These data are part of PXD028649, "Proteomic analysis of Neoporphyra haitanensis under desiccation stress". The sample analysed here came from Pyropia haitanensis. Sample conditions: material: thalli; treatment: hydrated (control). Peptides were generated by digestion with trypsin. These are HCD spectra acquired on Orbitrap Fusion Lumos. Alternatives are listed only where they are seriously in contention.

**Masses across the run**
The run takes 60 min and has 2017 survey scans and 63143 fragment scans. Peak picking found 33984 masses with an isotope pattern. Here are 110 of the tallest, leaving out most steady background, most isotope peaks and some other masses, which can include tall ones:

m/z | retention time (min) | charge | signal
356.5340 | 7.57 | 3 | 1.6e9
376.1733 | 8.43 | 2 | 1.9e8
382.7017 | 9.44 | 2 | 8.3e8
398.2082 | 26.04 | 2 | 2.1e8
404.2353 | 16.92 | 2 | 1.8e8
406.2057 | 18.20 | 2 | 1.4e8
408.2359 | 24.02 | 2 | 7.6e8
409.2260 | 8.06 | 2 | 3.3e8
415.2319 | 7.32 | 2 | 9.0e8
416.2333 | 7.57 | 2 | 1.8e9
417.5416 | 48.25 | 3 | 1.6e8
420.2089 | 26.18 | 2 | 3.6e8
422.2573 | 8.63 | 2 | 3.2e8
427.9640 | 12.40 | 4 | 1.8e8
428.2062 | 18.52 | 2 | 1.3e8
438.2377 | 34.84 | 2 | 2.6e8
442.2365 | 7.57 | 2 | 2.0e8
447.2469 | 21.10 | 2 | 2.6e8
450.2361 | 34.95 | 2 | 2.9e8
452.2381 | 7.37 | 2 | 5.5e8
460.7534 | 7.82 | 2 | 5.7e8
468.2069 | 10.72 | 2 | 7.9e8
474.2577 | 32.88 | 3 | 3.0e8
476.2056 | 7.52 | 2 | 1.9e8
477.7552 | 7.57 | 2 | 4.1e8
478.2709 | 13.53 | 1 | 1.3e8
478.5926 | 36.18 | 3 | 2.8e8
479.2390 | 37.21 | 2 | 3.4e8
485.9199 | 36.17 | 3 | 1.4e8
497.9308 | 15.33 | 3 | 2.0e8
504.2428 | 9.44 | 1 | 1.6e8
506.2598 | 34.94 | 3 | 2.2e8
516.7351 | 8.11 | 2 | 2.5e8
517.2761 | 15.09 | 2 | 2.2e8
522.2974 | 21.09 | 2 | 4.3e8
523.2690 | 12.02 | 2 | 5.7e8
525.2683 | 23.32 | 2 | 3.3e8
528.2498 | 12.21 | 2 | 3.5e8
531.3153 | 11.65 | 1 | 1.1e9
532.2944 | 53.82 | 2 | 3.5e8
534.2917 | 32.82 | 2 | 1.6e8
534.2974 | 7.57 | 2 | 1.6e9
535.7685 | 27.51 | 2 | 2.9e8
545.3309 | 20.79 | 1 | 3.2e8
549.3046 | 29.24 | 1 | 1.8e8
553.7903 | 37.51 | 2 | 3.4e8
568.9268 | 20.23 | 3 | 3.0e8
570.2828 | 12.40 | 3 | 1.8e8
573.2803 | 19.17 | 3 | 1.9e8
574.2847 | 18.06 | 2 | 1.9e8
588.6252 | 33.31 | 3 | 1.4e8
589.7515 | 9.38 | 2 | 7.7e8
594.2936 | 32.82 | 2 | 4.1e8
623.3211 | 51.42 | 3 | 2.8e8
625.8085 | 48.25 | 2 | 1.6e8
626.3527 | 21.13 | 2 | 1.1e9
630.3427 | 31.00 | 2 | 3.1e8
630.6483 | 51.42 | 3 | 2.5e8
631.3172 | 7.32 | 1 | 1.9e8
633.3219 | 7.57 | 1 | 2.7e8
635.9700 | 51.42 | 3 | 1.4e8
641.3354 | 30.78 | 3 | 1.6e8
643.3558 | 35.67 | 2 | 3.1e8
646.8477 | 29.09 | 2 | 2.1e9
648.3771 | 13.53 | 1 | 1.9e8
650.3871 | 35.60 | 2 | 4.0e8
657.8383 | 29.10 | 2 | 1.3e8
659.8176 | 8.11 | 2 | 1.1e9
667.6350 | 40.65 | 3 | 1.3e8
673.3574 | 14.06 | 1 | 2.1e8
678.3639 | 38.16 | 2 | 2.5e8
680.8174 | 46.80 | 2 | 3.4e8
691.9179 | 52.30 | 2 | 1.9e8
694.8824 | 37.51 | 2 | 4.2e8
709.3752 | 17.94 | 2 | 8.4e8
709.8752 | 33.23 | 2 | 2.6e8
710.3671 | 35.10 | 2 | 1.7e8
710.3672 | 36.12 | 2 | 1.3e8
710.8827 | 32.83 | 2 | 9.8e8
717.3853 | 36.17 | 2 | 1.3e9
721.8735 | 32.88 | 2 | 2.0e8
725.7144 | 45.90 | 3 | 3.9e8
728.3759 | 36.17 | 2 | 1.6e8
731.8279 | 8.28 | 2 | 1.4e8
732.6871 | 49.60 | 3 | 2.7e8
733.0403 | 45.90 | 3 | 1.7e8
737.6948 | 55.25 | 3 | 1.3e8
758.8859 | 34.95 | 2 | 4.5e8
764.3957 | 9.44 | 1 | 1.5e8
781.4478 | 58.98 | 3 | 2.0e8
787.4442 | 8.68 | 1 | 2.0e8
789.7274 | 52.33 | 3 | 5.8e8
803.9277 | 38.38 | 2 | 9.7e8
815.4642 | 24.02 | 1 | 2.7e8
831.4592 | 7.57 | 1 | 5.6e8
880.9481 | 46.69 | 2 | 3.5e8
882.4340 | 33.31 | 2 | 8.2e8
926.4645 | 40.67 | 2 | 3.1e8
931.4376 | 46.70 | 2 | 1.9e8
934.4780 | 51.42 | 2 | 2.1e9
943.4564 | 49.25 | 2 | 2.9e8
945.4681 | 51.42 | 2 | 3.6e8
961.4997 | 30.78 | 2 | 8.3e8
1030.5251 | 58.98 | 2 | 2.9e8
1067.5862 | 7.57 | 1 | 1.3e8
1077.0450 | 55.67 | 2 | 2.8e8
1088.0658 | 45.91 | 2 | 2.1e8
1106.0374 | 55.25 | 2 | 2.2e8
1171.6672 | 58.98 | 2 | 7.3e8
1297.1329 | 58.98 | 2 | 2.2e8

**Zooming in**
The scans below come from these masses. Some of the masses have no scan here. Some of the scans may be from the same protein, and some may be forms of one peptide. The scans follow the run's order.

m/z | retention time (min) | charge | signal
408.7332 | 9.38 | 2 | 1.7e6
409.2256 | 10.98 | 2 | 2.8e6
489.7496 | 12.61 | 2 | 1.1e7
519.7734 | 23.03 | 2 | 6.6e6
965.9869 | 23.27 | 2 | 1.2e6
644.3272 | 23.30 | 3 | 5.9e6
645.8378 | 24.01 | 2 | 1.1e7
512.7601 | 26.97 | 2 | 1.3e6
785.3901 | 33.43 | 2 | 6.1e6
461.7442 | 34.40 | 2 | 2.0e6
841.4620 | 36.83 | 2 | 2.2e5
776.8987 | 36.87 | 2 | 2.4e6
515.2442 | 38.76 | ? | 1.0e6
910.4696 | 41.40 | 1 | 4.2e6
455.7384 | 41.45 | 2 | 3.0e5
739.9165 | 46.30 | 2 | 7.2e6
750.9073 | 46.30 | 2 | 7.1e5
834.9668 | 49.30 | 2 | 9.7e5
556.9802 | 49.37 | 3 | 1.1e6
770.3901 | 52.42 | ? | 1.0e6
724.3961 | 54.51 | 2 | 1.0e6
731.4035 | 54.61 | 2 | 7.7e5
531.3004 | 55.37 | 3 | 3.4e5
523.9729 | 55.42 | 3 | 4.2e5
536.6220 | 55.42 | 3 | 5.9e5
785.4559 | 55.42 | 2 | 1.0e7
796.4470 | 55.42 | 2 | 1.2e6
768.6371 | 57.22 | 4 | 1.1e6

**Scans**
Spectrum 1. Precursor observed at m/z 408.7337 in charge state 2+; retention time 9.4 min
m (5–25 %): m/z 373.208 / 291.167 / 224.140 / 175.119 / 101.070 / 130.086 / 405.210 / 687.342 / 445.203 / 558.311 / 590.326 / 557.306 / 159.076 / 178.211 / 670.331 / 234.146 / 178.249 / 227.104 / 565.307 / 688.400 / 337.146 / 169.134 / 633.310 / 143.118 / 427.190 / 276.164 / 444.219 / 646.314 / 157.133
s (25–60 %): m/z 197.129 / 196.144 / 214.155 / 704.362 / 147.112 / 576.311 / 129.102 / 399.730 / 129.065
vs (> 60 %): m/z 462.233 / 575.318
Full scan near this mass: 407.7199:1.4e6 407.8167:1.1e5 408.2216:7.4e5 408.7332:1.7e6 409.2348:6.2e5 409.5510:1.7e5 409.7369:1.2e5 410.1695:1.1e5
Candidate: QILGNGSK
Est. probability: 99%
Source protein: Cytochrome f (petA, M9PQX6, Pyropia haitanensis)
Marked peaks: 101.07 = a1; 129.10 = y1-H2O; 130.09 = y1-NH3; 147.11 = y1; 214.16 = a2; 224.14 = b2-H2O; 234.15 = y2; 291.17 = y3; 399.73 = p-H2O(2+); 405.21 = y4; 444.22 = y5-H2O; 445.20 = y5-NH3; 462.23 = y5; 557.31 = y6-H2O; 565.31 = b6-H2O; 575.32 = y6; 688.40 = y7

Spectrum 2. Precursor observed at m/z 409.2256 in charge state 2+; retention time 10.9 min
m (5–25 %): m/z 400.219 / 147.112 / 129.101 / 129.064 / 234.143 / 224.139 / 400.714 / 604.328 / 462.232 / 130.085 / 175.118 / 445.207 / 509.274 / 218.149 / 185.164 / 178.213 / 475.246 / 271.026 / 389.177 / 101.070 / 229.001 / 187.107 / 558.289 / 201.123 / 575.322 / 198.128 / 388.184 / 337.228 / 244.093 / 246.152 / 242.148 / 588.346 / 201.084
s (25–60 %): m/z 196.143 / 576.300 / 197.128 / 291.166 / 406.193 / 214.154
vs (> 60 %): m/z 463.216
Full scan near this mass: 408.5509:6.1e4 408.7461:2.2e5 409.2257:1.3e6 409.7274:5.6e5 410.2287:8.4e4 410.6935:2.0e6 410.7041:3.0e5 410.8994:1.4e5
Compared with scan 1, this peptide measures about 0.98 Da heavier. The peaks in common include that scan's y1, y2 and y3. Shifted by that mass: that scan's y4 to 406.19, y5 to 463.22, y6 to 576.30.
Candidate: QILGN[Deamidated]GSK
Est. probability: 99%
Source protein: Cytochrome f (petA, M9PQX6, Pyropia haitanensis)
Marked peaks: 101.07 = a1; 129.10 = y1-H2O; 130.09 = y1-NH3; 147.11 = y1; 214.15 = a2; 224.14 = b2-H2O; 234.14 = y2; 242.15 = b2; 291.17 = y3; 337.23 = b3-H2O; 388.18 = y4-H2O; 400.22 = p-H2O(2+); 400.71 = p-NH3(2+); 406.19 = y4; 445.21 = y5-H2O; 463.22 = y5; 509.27 = b5-H2O; 558.29 = y6-H2O; 576.30 = y6

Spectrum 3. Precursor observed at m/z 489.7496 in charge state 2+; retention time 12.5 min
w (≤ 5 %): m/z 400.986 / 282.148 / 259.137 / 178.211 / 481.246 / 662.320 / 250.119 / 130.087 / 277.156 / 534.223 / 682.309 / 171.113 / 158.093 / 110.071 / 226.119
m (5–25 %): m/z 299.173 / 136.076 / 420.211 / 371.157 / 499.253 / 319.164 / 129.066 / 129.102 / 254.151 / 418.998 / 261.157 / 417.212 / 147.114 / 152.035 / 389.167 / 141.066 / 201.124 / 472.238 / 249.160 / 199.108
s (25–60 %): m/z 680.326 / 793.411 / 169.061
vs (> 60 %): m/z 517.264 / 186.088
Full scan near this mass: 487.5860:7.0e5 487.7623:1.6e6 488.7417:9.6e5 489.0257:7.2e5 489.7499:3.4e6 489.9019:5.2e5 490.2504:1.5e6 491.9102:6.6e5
Candidate: GQLYPTGDK
Est. probability: 50%
Next best: GQIYPTGDK [45%]
Source protein: Cytochrome f (petA, M9PQX6, Pyropia haitanensis)
Marked peaks (top candidate): 129.10 = y1-H2O; 130.09 = y1-NH3; 136.08 = immonium Y; 147.11 = y1; 158.09 = a2; 169.06 = b2-NH3; 171.11 = int PT-CO; 186.09 = b2; 199.11 = int PT; 249.16 = int LY-CO; 259.14 = y5(2+); 277.16 = int LY; 282.15 = b3-NH3; 299.17 = b3; 319.16 = y3; 371.16 = int PTGD; 420.21 = y4; 499.25 = y5-H2O; 517.26 = y5; 662.32 = y6-H2O; 680.33 = y6; 793.41 = y7

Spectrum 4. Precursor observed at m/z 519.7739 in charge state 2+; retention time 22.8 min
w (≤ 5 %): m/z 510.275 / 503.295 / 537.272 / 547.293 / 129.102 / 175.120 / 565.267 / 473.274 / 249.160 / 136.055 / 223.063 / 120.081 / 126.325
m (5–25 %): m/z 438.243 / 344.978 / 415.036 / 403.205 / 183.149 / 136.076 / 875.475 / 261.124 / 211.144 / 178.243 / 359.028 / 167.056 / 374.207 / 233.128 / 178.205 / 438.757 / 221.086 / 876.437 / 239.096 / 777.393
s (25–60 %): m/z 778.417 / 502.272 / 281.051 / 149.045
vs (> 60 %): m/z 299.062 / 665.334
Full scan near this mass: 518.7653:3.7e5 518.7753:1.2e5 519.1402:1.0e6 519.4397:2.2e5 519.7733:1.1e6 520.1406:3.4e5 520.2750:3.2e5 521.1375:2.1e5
Candidate: YPIYVGGNR
Est. probability: 99%
Source protein: Cytochrome f (petA, M9PQX6, Pyropia haitanensis)
Marked peaks: 136.08 = immonium Y; 175.12 = y1; 183.15 = int PI-CO; 211.14 = int PI; 233.13 = a2; 261.12 = b2; 374.21 = b3; 403.21 = y4; 438.24 = y8(2+); 473.27 = int PIYV; 502.27 = y5; 537.27 = b4; 665.33 = y6; 778.42 = y7; 875.48 = y8

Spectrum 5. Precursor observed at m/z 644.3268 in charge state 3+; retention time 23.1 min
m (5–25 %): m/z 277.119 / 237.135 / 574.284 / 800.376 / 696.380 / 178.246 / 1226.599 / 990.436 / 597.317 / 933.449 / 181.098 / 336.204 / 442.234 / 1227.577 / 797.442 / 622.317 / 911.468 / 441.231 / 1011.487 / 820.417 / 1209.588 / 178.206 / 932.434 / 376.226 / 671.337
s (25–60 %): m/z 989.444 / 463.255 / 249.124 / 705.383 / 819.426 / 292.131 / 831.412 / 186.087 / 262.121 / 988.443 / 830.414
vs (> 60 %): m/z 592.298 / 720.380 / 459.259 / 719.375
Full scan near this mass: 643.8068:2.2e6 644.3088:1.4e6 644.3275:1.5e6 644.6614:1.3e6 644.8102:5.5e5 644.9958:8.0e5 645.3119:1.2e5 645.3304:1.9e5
Candidate: GGFVVHVTNSNNIESTQK
Est. probability: 99%
Source protein: Cytochrome f (petA, M9PQX6, Pyropia haitanensis)
Marked peaks: 262.12 = b3; 336.20 = int VVH; 376.23 = y3; 463.26 = y4; 574.28 = y5-H2O; 592.30 = y5; 597.32 = b6; 696.38 = b7; 705.38 = y6; 797.44 = b8; 819.43 = y7; 911.47 = b9; 1209.59 = b12-NH3; 1226.60 = b12

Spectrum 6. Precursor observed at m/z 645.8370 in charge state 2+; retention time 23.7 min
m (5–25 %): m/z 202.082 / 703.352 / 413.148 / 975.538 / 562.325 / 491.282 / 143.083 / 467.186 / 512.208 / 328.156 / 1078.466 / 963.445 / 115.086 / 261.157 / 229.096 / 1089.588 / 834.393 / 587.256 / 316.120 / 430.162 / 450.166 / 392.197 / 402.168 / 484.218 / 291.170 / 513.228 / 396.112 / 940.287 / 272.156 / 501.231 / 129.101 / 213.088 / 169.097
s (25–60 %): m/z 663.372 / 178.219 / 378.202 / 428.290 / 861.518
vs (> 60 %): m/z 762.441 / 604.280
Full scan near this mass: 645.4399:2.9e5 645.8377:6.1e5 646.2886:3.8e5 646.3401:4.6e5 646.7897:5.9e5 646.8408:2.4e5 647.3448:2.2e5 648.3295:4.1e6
Candidate: SNNNVVTALSSGK
Est. probability: 99%
Source protein: Cytochrome f (petA, M9PQX6, Pyropia haitanensis)
Marked peaks: 129.10 = y1-H2O; 202.08 = b2; 229.10 = int NN; 291.17 = y3; 316.12 = b3; 378.20 = y4; 413.15 = b4-NH3; 430.16 = b4; 491.28 = y5; 512.21 = b5-NH3; 562.33 = y6; 663.37 = y7; 762.44 = y8; 861.52 = y9; 975.54 = y10; 1089.59 = y11

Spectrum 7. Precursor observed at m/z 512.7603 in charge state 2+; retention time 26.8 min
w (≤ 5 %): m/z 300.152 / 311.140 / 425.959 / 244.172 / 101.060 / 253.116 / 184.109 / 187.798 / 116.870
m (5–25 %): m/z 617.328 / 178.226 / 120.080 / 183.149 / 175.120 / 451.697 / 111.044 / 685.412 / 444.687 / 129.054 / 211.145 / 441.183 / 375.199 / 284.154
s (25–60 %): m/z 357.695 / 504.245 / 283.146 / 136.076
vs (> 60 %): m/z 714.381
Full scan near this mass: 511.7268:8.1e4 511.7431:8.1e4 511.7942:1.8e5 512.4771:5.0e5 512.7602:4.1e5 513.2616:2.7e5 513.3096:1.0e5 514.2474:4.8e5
Candidate: FYPIEAER
Est. probability: 99%
Source protein: a variant or close relative of Uncharacterized protein (I4F81_004446, A0ACC3BWF7, Pyropia yezoensis)
Marked peaks: 120.08 = immonium F; 136.08 = immonium Y; 175.12 = y1; 183.15 = int PI-CO; 211.15 = int PI; 283.15 = a2; 311.14 = b2; 357.70 = y6(2+); 375.20 = y3; 504.25 = y4; 617.33 = y5; 714.38 = y6

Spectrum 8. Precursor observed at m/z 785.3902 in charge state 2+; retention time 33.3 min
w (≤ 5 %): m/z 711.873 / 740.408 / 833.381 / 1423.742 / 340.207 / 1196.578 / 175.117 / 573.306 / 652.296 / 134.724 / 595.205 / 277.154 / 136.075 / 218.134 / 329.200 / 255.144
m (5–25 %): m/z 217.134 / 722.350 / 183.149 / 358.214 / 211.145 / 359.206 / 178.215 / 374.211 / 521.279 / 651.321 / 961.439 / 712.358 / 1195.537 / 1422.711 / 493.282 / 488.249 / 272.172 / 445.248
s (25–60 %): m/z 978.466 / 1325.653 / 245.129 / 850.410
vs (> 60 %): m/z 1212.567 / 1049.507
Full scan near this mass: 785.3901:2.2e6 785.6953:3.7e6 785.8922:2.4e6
Candidate: FPIYAQQAYESPR
Est. probability: 99%
Source protein: Cytochrome f (petA, M9PQX6, Pyropia haitanensis)
Marked peaks: 136.08 = immonium Y; 175.12 = y1; 183.15 = int PI-CO; 211.15 = int PI; 217.13 = a2; 245.13 = b2; 255.14 = y2-NH3; 272.17 = y2; 277.15 = int IY; 340.21 = b3-H2O; 358.21 = b3; 359.21 = y3; 374.21 = int PIY; 445.25 = int PIYA; 488.25 = y4; 493.28 = a4; 521.28 = b4; 573.31 = int PIYAQ; 651.32 = y5; 722.35 = y6; 833.38 = y7-NH3; 850.41 = y7; 961.44 = y8-NH3; 978.47 = y8; 1049.51 = y9; 1195.54 = y10-NH3; 1212.57 = y10; 1325.65 = y11; 1422.71 = y12

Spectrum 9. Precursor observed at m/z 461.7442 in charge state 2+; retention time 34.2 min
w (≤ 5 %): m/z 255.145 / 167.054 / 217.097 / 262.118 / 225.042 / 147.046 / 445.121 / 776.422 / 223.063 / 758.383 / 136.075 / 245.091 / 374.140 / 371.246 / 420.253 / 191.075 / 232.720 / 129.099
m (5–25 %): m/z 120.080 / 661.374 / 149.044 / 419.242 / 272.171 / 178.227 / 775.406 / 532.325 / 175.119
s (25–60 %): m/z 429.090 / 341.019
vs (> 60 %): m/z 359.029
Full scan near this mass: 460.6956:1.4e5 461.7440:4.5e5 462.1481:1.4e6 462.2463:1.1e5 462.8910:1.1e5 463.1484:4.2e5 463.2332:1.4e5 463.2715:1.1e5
Candidate: FNELFPR
Est. probability: 99%
Source protein: Uncharacterized protein (I4F81_004446, A0ACC3BWF7, Pyropia yezoensis)
Marked peaks: 120.08 = immonium F; 175.12 = y1; 245.09 = b2-NH3; 255.15 = y2-NH3; 262.12 = b2; 272.17 = y2; 419.24 = y3; 532.33 = y4; 758.38 = y6-NH3; 775.41 = y6

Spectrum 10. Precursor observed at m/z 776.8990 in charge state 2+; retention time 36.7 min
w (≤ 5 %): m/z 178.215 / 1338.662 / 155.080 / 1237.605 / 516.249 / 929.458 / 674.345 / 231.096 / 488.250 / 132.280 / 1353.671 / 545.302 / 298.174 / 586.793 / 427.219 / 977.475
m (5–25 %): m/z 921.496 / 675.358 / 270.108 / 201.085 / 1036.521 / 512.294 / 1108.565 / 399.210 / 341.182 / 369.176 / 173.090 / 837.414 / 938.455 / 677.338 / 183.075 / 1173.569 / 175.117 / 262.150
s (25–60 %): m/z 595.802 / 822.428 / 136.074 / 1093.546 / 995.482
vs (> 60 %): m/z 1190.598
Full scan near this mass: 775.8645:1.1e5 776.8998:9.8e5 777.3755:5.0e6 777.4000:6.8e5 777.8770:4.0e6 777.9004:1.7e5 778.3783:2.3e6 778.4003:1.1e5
Candidate: LTTELGTYEAAVER
Est. probability: 99%
Source protein: Uncharacterized protein (I4F81_004446, A0ACC3BWF7, Pyropia yezoensis)
Marked peaks: 136.07 = immonium Y; 175.12 = y1; 298.17 = b3-H2O; 427.22 = b4-H2O; 545.30 = y5; 674.35 = y6; 837.41 = y7; 938.46 = y8; 977.48 = y9-H2O; 995.48 = y9; 1108.57 = y10; 1237.61 = y11; 1338.66 = y12

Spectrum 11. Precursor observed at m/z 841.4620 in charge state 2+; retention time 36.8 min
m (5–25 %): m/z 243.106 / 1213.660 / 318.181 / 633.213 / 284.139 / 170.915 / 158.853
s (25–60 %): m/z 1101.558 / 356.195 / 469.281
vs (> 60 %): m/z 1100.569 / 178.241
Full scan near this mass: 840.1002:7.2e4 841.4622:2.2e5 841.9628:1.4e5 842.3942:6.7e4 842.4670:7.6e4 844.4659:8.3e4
Candidate: INQIIPENASVQDLK
Est. probability: 60%
Next best: AAAAALLDVVDPNNVTK [5%]
Source protein: Light-independent protochlorophyllide reductase subunit B (chlB, M9PS04, Pyropia haitanensis), if the peptide is right
Marked peaks (top candidate): 356.20 = b3; 469.28 = b4; 1100.57 = y10; 1213.66 = y11

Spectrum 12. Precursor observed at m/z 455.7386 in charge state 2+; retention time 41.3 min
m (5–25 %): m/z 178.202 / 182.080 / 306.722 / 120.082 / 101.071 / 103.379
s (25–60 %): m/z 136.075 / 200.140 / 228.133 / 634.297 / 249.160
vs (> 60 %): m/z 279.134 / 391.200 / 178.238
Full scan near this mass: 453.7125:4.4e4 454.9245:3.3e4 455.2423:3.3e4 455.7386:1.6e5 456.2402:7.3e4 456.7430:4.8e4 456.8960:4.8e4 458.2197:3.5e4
Candidate: NLYIQPY
Est. probability: 95%
Source protein: Cytochrome f (petA, M9PQX6, Pyropia haitanensis)
Marked peaks: 101.07 = immonium Q; 136.08 = immonium Y; 182.08 = y1; 200.14 = a2; 228.13 = b2; 279.13 = y2; 391.20 = b3

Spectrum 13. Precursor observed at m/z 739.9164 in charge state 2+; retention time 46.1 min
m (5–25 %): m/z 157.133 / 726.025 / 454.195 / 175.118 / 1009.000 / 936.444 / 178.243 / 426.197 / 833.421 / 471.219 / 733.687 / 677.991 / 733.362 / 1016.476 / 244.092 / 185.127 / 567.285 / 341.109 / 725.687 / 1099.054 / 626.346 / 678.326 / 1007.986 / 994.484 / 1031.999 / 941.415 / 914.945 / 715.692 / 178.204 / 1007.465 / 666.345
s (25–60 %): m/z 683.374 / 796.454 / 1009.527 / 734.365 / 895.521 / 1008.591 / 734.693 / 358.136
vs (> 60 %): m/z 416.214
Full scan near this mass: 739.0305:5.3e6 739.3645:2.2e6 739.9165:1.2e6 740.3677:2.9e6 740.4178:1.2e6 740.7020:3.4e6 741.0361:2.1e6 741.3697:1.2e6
Candidate: QDNILVIGPIPGDK
Est. probability: 99%
Source protein: Cytochrome f (petA, M9PQX6, Pyropia haitanensis)
Marked peaks: 244.09 = b2; 341.11 = b3-NH3; 358.14 = b3; 416.21 = y4; 454.20 = b4-NH3; 471.22 = b4; 626.35 = y6; 666.35 = b6-NH3; 683.37 = b6; 796.45 = b7; 895.52 = y9

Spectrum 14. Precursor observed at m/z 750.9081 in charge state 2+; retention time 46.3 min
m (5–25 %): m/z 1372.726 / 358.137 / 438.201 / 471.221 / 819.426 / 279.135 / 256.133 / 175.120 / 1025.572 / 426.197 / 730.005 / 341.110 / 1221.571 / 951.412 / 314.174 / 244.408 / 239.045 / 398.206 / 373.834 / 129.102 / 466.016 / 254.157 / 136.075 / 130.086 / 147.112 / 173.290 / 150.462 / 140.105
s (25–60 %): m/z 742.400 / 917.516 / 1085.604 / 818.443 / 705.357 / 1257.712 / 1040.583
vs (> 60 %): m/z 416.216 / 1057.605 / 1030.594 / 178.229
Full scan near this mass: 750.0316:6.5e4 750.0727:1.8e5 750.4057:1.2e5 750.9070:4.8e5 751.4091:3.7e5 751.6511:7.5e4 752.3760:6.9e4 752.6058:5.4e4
Against scan 13, the neutral mass is about 21.98 Da heavier. The peaks in common include that scan's b3 and b4. Moved by the same mass: scan 13's y4 to 438.20, y9 to 917.52.
Candidate: QDNILVIGPIPGDK, carrying a sodium ion in place of a proton (+21.982 Da) at an undetermined site
Est. probability: 90%
Source protein: Cytochrome f (petA, M9PQX6, Pyropia haitanensis)
Marked peaks: 129.10 = y1-H2O; 130.09 = y1-NH3; 147.11 = y1; 341.11 = b3-NH3; 358.14 = b3; 438.20 = y4; 471.22 = b4; 705.36 = y7; 742.40 = p-NH3(2+); 818.44 = y8; 917.52 = y9; 1030.59 = y10; 1257.71 = y12; 1372.73 = y13

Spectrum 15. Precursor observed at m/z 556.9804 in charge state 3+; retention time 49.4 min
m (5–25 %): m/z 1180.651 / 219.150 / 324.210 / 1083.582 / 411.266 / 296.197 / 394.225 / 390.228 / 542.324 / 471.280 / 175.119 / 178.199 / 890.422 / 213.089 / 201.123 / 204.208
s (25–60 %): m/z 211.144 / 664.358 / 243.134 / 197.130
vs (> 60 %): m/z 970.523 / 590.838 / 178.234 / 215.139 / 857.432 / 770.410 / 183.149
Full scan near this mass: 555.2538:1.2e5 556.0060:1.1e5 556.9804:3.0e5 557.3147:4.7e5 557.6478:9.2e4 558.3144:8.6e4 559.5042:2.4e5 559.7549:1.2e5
Candidate: EIVFPILSPDPAKDK
Est. probability: 99%
Source protein: Cytochrome f (petA, M9PQX6, Pyropia haitanensis)
Marked peaks: 183.15 = int PI-CO; 201.12 = int LS; 211.14 = int PI; 213.09 = int PD; 215.14 = a2; 243.13 = b2; 390.23 = y3; 590.84 = y11(2+); 664.36 = y12(2+); 770.41 = y7; 857.43 = y8; 970.52 = y9; 1180.65 = y11

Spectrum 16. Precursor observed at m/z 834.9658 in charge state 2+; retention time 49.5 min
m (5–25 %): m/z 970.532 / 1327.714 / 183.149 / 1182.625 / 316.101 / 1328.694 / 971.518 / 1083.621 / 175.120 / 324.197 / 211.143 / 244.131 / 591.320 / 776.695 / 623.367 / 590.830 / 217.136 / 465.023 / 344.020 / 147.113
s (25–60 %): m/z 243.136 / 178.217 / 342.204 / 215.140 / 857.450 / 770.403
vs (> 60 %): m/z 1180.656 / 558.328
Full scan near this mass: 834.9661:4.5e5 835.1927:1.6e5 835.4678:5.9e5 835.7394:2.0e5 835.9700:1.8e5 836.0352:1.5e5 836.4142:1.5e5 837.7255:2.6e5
Same neutral mass as scan 15, in a different charge state and at about the same time. The peaks in common include scan 15's b2, y7, y8, y9, y11 and y11(2+).
Candidate: EIVFPILSPDPAKDK
Est. probability: 99%
Source protein: Cytochrome f (petA, M9PQX6, Pyropia haitanensis)
Marked peaks: 147.11 = y1; 183.15 = int PI-CO; 211.14 = int PI; 215.14 = a2; 243.14 = b2; 244.13 = y2-H2O; 324.20 = b3-H2O; 342.20 = b3; 558.33 = y5; 590.83 = y11(2+); 770.40 = y7; 857.45 = y8; 970.53 = y9; 1083.62 = y10; 1180.66 = y11; 1327.71 = y12

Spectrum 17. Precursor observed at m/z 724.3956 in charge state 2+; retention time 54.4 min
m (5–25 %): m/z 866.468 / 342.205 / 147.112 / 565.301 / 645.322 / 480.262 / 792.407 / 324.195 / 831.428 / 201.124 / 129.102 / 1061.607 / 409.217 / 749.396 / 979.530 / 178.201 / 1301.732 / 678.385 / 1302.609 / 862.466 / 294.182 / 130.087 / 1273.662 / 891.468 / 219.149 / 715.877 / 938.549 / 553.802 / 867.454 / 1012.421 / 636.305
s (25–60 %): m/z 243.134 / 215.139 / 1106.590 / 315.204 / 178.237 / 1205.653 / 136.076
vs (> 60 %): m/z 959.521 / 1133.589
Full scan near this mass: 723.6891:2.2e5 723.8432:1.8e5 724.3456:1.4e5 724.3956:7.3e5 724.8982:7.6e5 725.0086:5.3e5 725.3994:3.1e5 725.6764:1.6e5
Compared with scan 16, the neutral mass is about 221.14 Da lighter. Recurring here: scan 16's b2, b3 and y1. Shifted by that mass, divided by the ion's charge: scan 16's y8 to 636.31 (y6 here), y10 to 862.47 (y8 here), y11 to 959.52 (y9 here), y11(2+) to 480.26 (y9(2+) here), y12 to 1106.59 (y10 here).
Candidate: EIVFPILSPDPAK plus a sodium ion in place of a proton (+21.982 Da), site not determined
Est. probability: 90%
Source protein: Cytochrome f (petA, M9PQX6, Pyropia haitanensis)
Marked peaks: 129.10 = y1-H2O; 130.09 = y1-NH3; 147.11 = y1; 201.12 = y2-NH3; 215.14 = a2; 243.13 = b2; 315.20 = y3; 324.20 = b3-H2O; 342.21 = b3; 480.26 = y9(2+); 553.80 = y10(2+); 636.31 = y6; 645.32 = int PILSPD[Cation:Na]; 715.88 = p-NH3(2+); 862.47 = y8; 959.52 = y9; 1106.59 = y10; 1133.59 = b10; 1205.65 = y11; 1301.73 = y12-NH3

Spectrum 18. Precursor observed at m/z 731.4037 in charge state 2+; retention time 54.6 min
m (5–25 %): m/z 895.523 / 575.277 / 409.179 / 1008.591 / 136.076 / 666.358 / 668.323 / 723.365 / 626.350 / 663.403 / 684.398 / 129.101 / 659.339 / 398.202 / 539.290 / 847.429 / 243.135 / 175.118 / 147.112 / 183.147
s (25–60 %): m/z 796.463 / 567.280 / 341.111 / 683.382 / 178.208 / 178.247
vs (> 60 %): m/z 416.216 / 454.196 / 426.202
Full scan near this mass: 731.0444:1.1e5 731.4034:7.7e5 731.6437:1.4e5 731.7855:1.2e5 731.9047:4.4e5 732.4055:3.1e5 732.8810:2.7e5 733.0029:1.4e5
Compared with scan 13, the neutral mass is about 17.03 Da lighter. The peaks in common include that scan's y4, y6 and y9. Shifted by that mass: that scan's b3 to 341.11, b4 to 454.20, b6 to 666.36.
Candidate: [Gln->pyro-Glu]-QDNILVIGPIPGDK
Est. probability: 99%
Source protein: Cytochrome f (petA, M9PQX6, Pyropia haitanensis)
Marked peaks: 147.11 = y1; 341.11 = b3; 398.20 = y4-H2O; 416.22 = y4; 426.20 = a4; 454.20 = b4; 567.28 = b5; 626.35 = y6; 666.36 = b6; 683.38 = y7; 796.46 = y8; 895.52 = y9; 1008.59 = y10

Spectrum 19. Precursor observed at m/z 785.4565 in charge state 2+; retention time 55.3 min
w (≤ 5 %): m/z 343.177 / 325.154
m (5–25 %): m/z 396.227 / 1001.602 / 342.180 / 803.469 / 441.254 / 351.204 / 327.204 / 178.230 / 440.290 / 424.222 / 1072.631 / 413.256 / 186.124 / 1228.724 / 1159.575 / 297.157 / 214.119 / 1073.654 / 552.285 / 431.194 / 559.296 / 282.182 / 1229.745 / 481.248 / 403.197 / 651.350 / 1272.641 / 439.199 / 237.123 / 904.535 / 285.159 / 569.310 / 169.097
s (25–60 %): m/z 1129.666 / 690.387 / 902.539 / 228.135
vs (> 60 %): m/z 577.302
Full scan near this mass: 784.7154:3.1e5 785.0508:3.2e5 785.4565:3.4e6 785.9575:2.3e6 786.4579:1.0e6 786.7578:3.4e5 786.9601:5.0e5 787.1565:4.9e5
Candidate: GGLNVGAVVILPEGFK
Est. probability: 99%
Source protein: Cytochrome f (petA, M9PQX6, Pyropia haitanensis)
Marked peaks: 186.12 = int NV-CO; 214.12 = int NV; 228.14 = b3; 285.16 = int GLN; 325.15 = b4-NH3; 327.20 = int LNV; 342.18 = b4; 351.20 = y3; 413.26 = a5; 424.22 = b5-NH3; 431.19 = int PEGF; 441.25 = b5; 481.25 = b6-NH3; 552.29 = b7-NH3; 559.30 = y5-H2O; 569.31 = b7; 577.30 = y5; 651.35 = b8-NH3; 690.39 = y6; 803.47 = y7; 902.54 = y8; 1001.60 = y9; 1072.63 = y10; 1073.65 = b12-NH3; 1129.67 = y11; 1228.72 = y12

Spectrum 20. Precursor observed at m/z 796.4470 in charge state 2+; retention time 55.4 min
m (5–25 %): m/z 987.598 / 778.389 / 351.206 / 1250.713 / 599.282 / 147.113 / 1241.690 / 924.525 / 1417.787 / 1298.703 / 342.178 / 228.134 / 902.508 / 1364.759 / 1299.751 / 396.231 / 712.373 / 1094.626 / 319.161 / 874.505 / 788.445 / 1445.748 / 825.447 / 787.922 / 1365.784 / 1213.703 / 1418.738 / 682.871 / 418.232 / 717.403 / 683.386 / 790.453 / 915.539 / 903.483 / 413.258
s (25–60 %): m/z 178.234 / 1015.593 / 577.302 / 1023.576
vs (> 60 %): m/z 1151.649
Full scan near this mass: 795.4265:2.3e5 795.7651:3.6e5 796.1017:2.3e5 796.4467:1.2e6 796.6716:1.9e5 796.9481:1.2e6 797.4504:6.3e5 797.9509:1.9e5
Relative to scan 19, this peptide measures about 21.98 Da heavier. Shared peaks include that scan's b3, b4 and y3. Moved by the same mass: scan 19's y5 to 599.28, y6 to 712.37, y7 to 825.45, y8 to 924.53, y9 to 1023.58.
Candidate: GGLNVGAVVILPEGFK plus a sodium ion in place of a proton (+21.982 Da), site not determined
Est. probability: 90%
Source protein: Cytochrome f (petA, M9PQX6, Pyropia haitanensis)
Marked peaks: 147.11 = y1; 228.13 = b3; 342.18 = b4; 351.21 = y3; 599.28 = y5; 682.87 = y13(2+); 712.37 = y6; 787.92 = p-NH3(2+); 825.45 = y7; 924.53 = y8; 1023.58 = y9; 1094.63 = y10; 1151.65 = y11; 1241.69 = b13; 1250.71 = y12; 1298.70 = b14; 1364.76 = y13; 1417.79 = a15; 1445.75 = b15

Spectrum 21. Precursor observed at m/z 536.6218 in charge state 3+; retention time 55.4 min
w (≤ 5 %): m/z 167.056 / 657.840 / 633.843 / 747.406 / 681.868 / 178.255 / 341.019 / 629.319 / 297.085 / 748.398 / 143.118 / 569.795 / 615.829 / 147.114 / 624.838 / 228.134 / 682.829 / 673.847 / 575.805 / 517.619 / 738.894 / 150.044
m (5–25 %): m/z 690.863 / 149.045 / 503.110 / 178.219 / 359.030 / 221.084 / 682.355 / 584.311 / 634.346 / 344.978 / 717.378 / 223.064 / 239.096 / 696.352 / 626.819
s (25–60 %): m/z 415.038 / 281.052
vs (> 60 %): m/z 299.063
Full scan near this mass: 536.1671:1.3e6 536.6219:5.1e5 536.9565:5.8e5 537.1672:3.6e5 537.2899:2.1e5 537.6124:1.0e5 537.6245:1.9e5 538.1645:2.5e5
Candidate: none found

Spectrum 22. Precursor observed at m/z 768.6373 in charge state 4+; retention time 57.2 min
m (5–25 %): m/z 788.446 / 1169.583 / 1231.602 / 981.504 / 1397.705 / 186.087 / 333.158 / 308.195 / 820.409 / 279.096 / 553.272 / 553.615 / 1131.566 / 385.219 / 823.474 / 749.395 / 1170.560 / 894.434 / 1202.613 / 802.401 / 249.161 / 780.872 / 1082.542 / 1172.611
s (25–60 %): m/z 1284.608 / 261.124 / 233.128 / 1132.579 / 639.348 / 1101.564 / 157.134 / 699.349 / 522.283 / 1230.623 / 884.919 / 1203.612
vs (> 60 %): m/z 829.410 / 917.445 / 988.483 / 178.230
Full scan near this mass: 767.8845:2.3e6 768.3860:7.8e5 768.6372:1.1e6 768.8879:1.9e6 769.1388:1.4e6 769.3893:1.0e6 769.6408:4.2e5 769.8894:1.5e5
Candidate: no confident match

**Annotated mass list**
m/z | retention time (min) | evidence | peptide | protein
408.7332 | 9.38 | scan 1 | QILGNGSK | petA
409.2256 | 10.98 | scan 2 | QILGN[Deamidated]GSK | petA
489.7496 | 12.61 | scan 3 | GQLYPTGDK (I or L uncertain) | petA
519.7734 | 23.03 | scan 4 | YPIYVGGNR | petA
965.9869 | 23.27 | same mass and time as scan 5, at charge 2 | GGFVVHVTNSNNIESTQK | petA
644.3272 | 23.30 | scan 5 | GGFVVHVTNSNNIESTQK | petA
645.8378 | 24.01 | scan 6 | SNNNVVTALSSGK | petA
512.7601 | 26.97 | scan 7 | FYPIEAER | a variant or close relative of Uncharacterized protein (A0ACC3BWF7)
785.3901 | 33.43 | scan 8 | FPIYAQQAYESPR | petA
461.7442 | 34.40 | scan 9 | FNELFPR | Uncharacterized protein (A0ACC3BWF7)
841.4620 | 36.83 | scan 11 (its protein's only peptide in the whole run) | INQIIPENASVQDLK (uncertain) | chlB, if the peptide is right (rests on one peptide)
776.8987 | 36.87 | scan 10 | LTTELGTYEAAVER | Uncharacterized protein (A0ACC3BWF7)
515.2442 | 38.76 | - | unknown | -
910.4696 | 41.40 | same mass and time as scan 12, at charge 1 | NLYIQPY | petA
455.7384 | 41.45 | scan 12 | NLYIQPY | petA
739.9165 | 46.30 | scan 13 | QDNILVIGPIPGDK | petA
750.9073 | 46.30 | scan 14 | QDNILVIGPIPGDK and a sodium ion in place of a proton (+21.982 Da), position not fixed by the fragments | petA
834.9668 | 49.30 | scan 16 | EIVFPILSPDPAKDK | petA
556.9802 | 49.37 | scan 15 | EIVFPILSPDPAKDK | petA
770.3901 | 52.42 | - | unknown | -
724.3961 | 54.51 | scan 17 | EIVFPILSPDPAK + a sodium ion in place of a proton (+21.982 Da) (site open) | petA
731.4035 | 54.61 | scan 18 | [Gln->pyro-Glu]-QDNILVIGPIPGDK | petA
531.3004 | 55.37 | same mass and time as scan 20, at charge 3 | GGLNVGAVVILPEGFK with a sodium ion in place of a proton (+21.982 Da) (unlocalised) | petA
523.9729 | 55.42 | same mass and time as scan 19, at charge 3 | GGLNVGAVVILPEGFK | petA
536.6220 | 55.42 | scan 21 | unknown | -
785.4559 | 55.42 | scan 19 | GGLNVGAVVILPEGFK | petA
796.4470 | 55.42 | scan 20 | GGLNVGAVVILPEGFK plus a sodium ion in place of a proton (+21.982 Da), site not determined | petA
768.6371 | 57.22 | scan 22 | unknown | -

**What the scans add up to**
- Scans 1, 2, 3, 4, 5, 6, 8, 12, 13, 14, 15, 16, 17, 18, 19 and 20: 11 peptides of Cytochrome f (petA, M9PQX6, Pyropia haitanensis). These scans cover residues 37-49, 95-118, 135-141, 145-158, 161-175, 182-190, 193-214 and 224-241 of its 320 residues.
- Scans 7, 9 and 10: 3 peptides of Uncharacterized protein (I4F81_004446, A0ACC3BWF7, Pyropia yezoensis) or of its close relatives.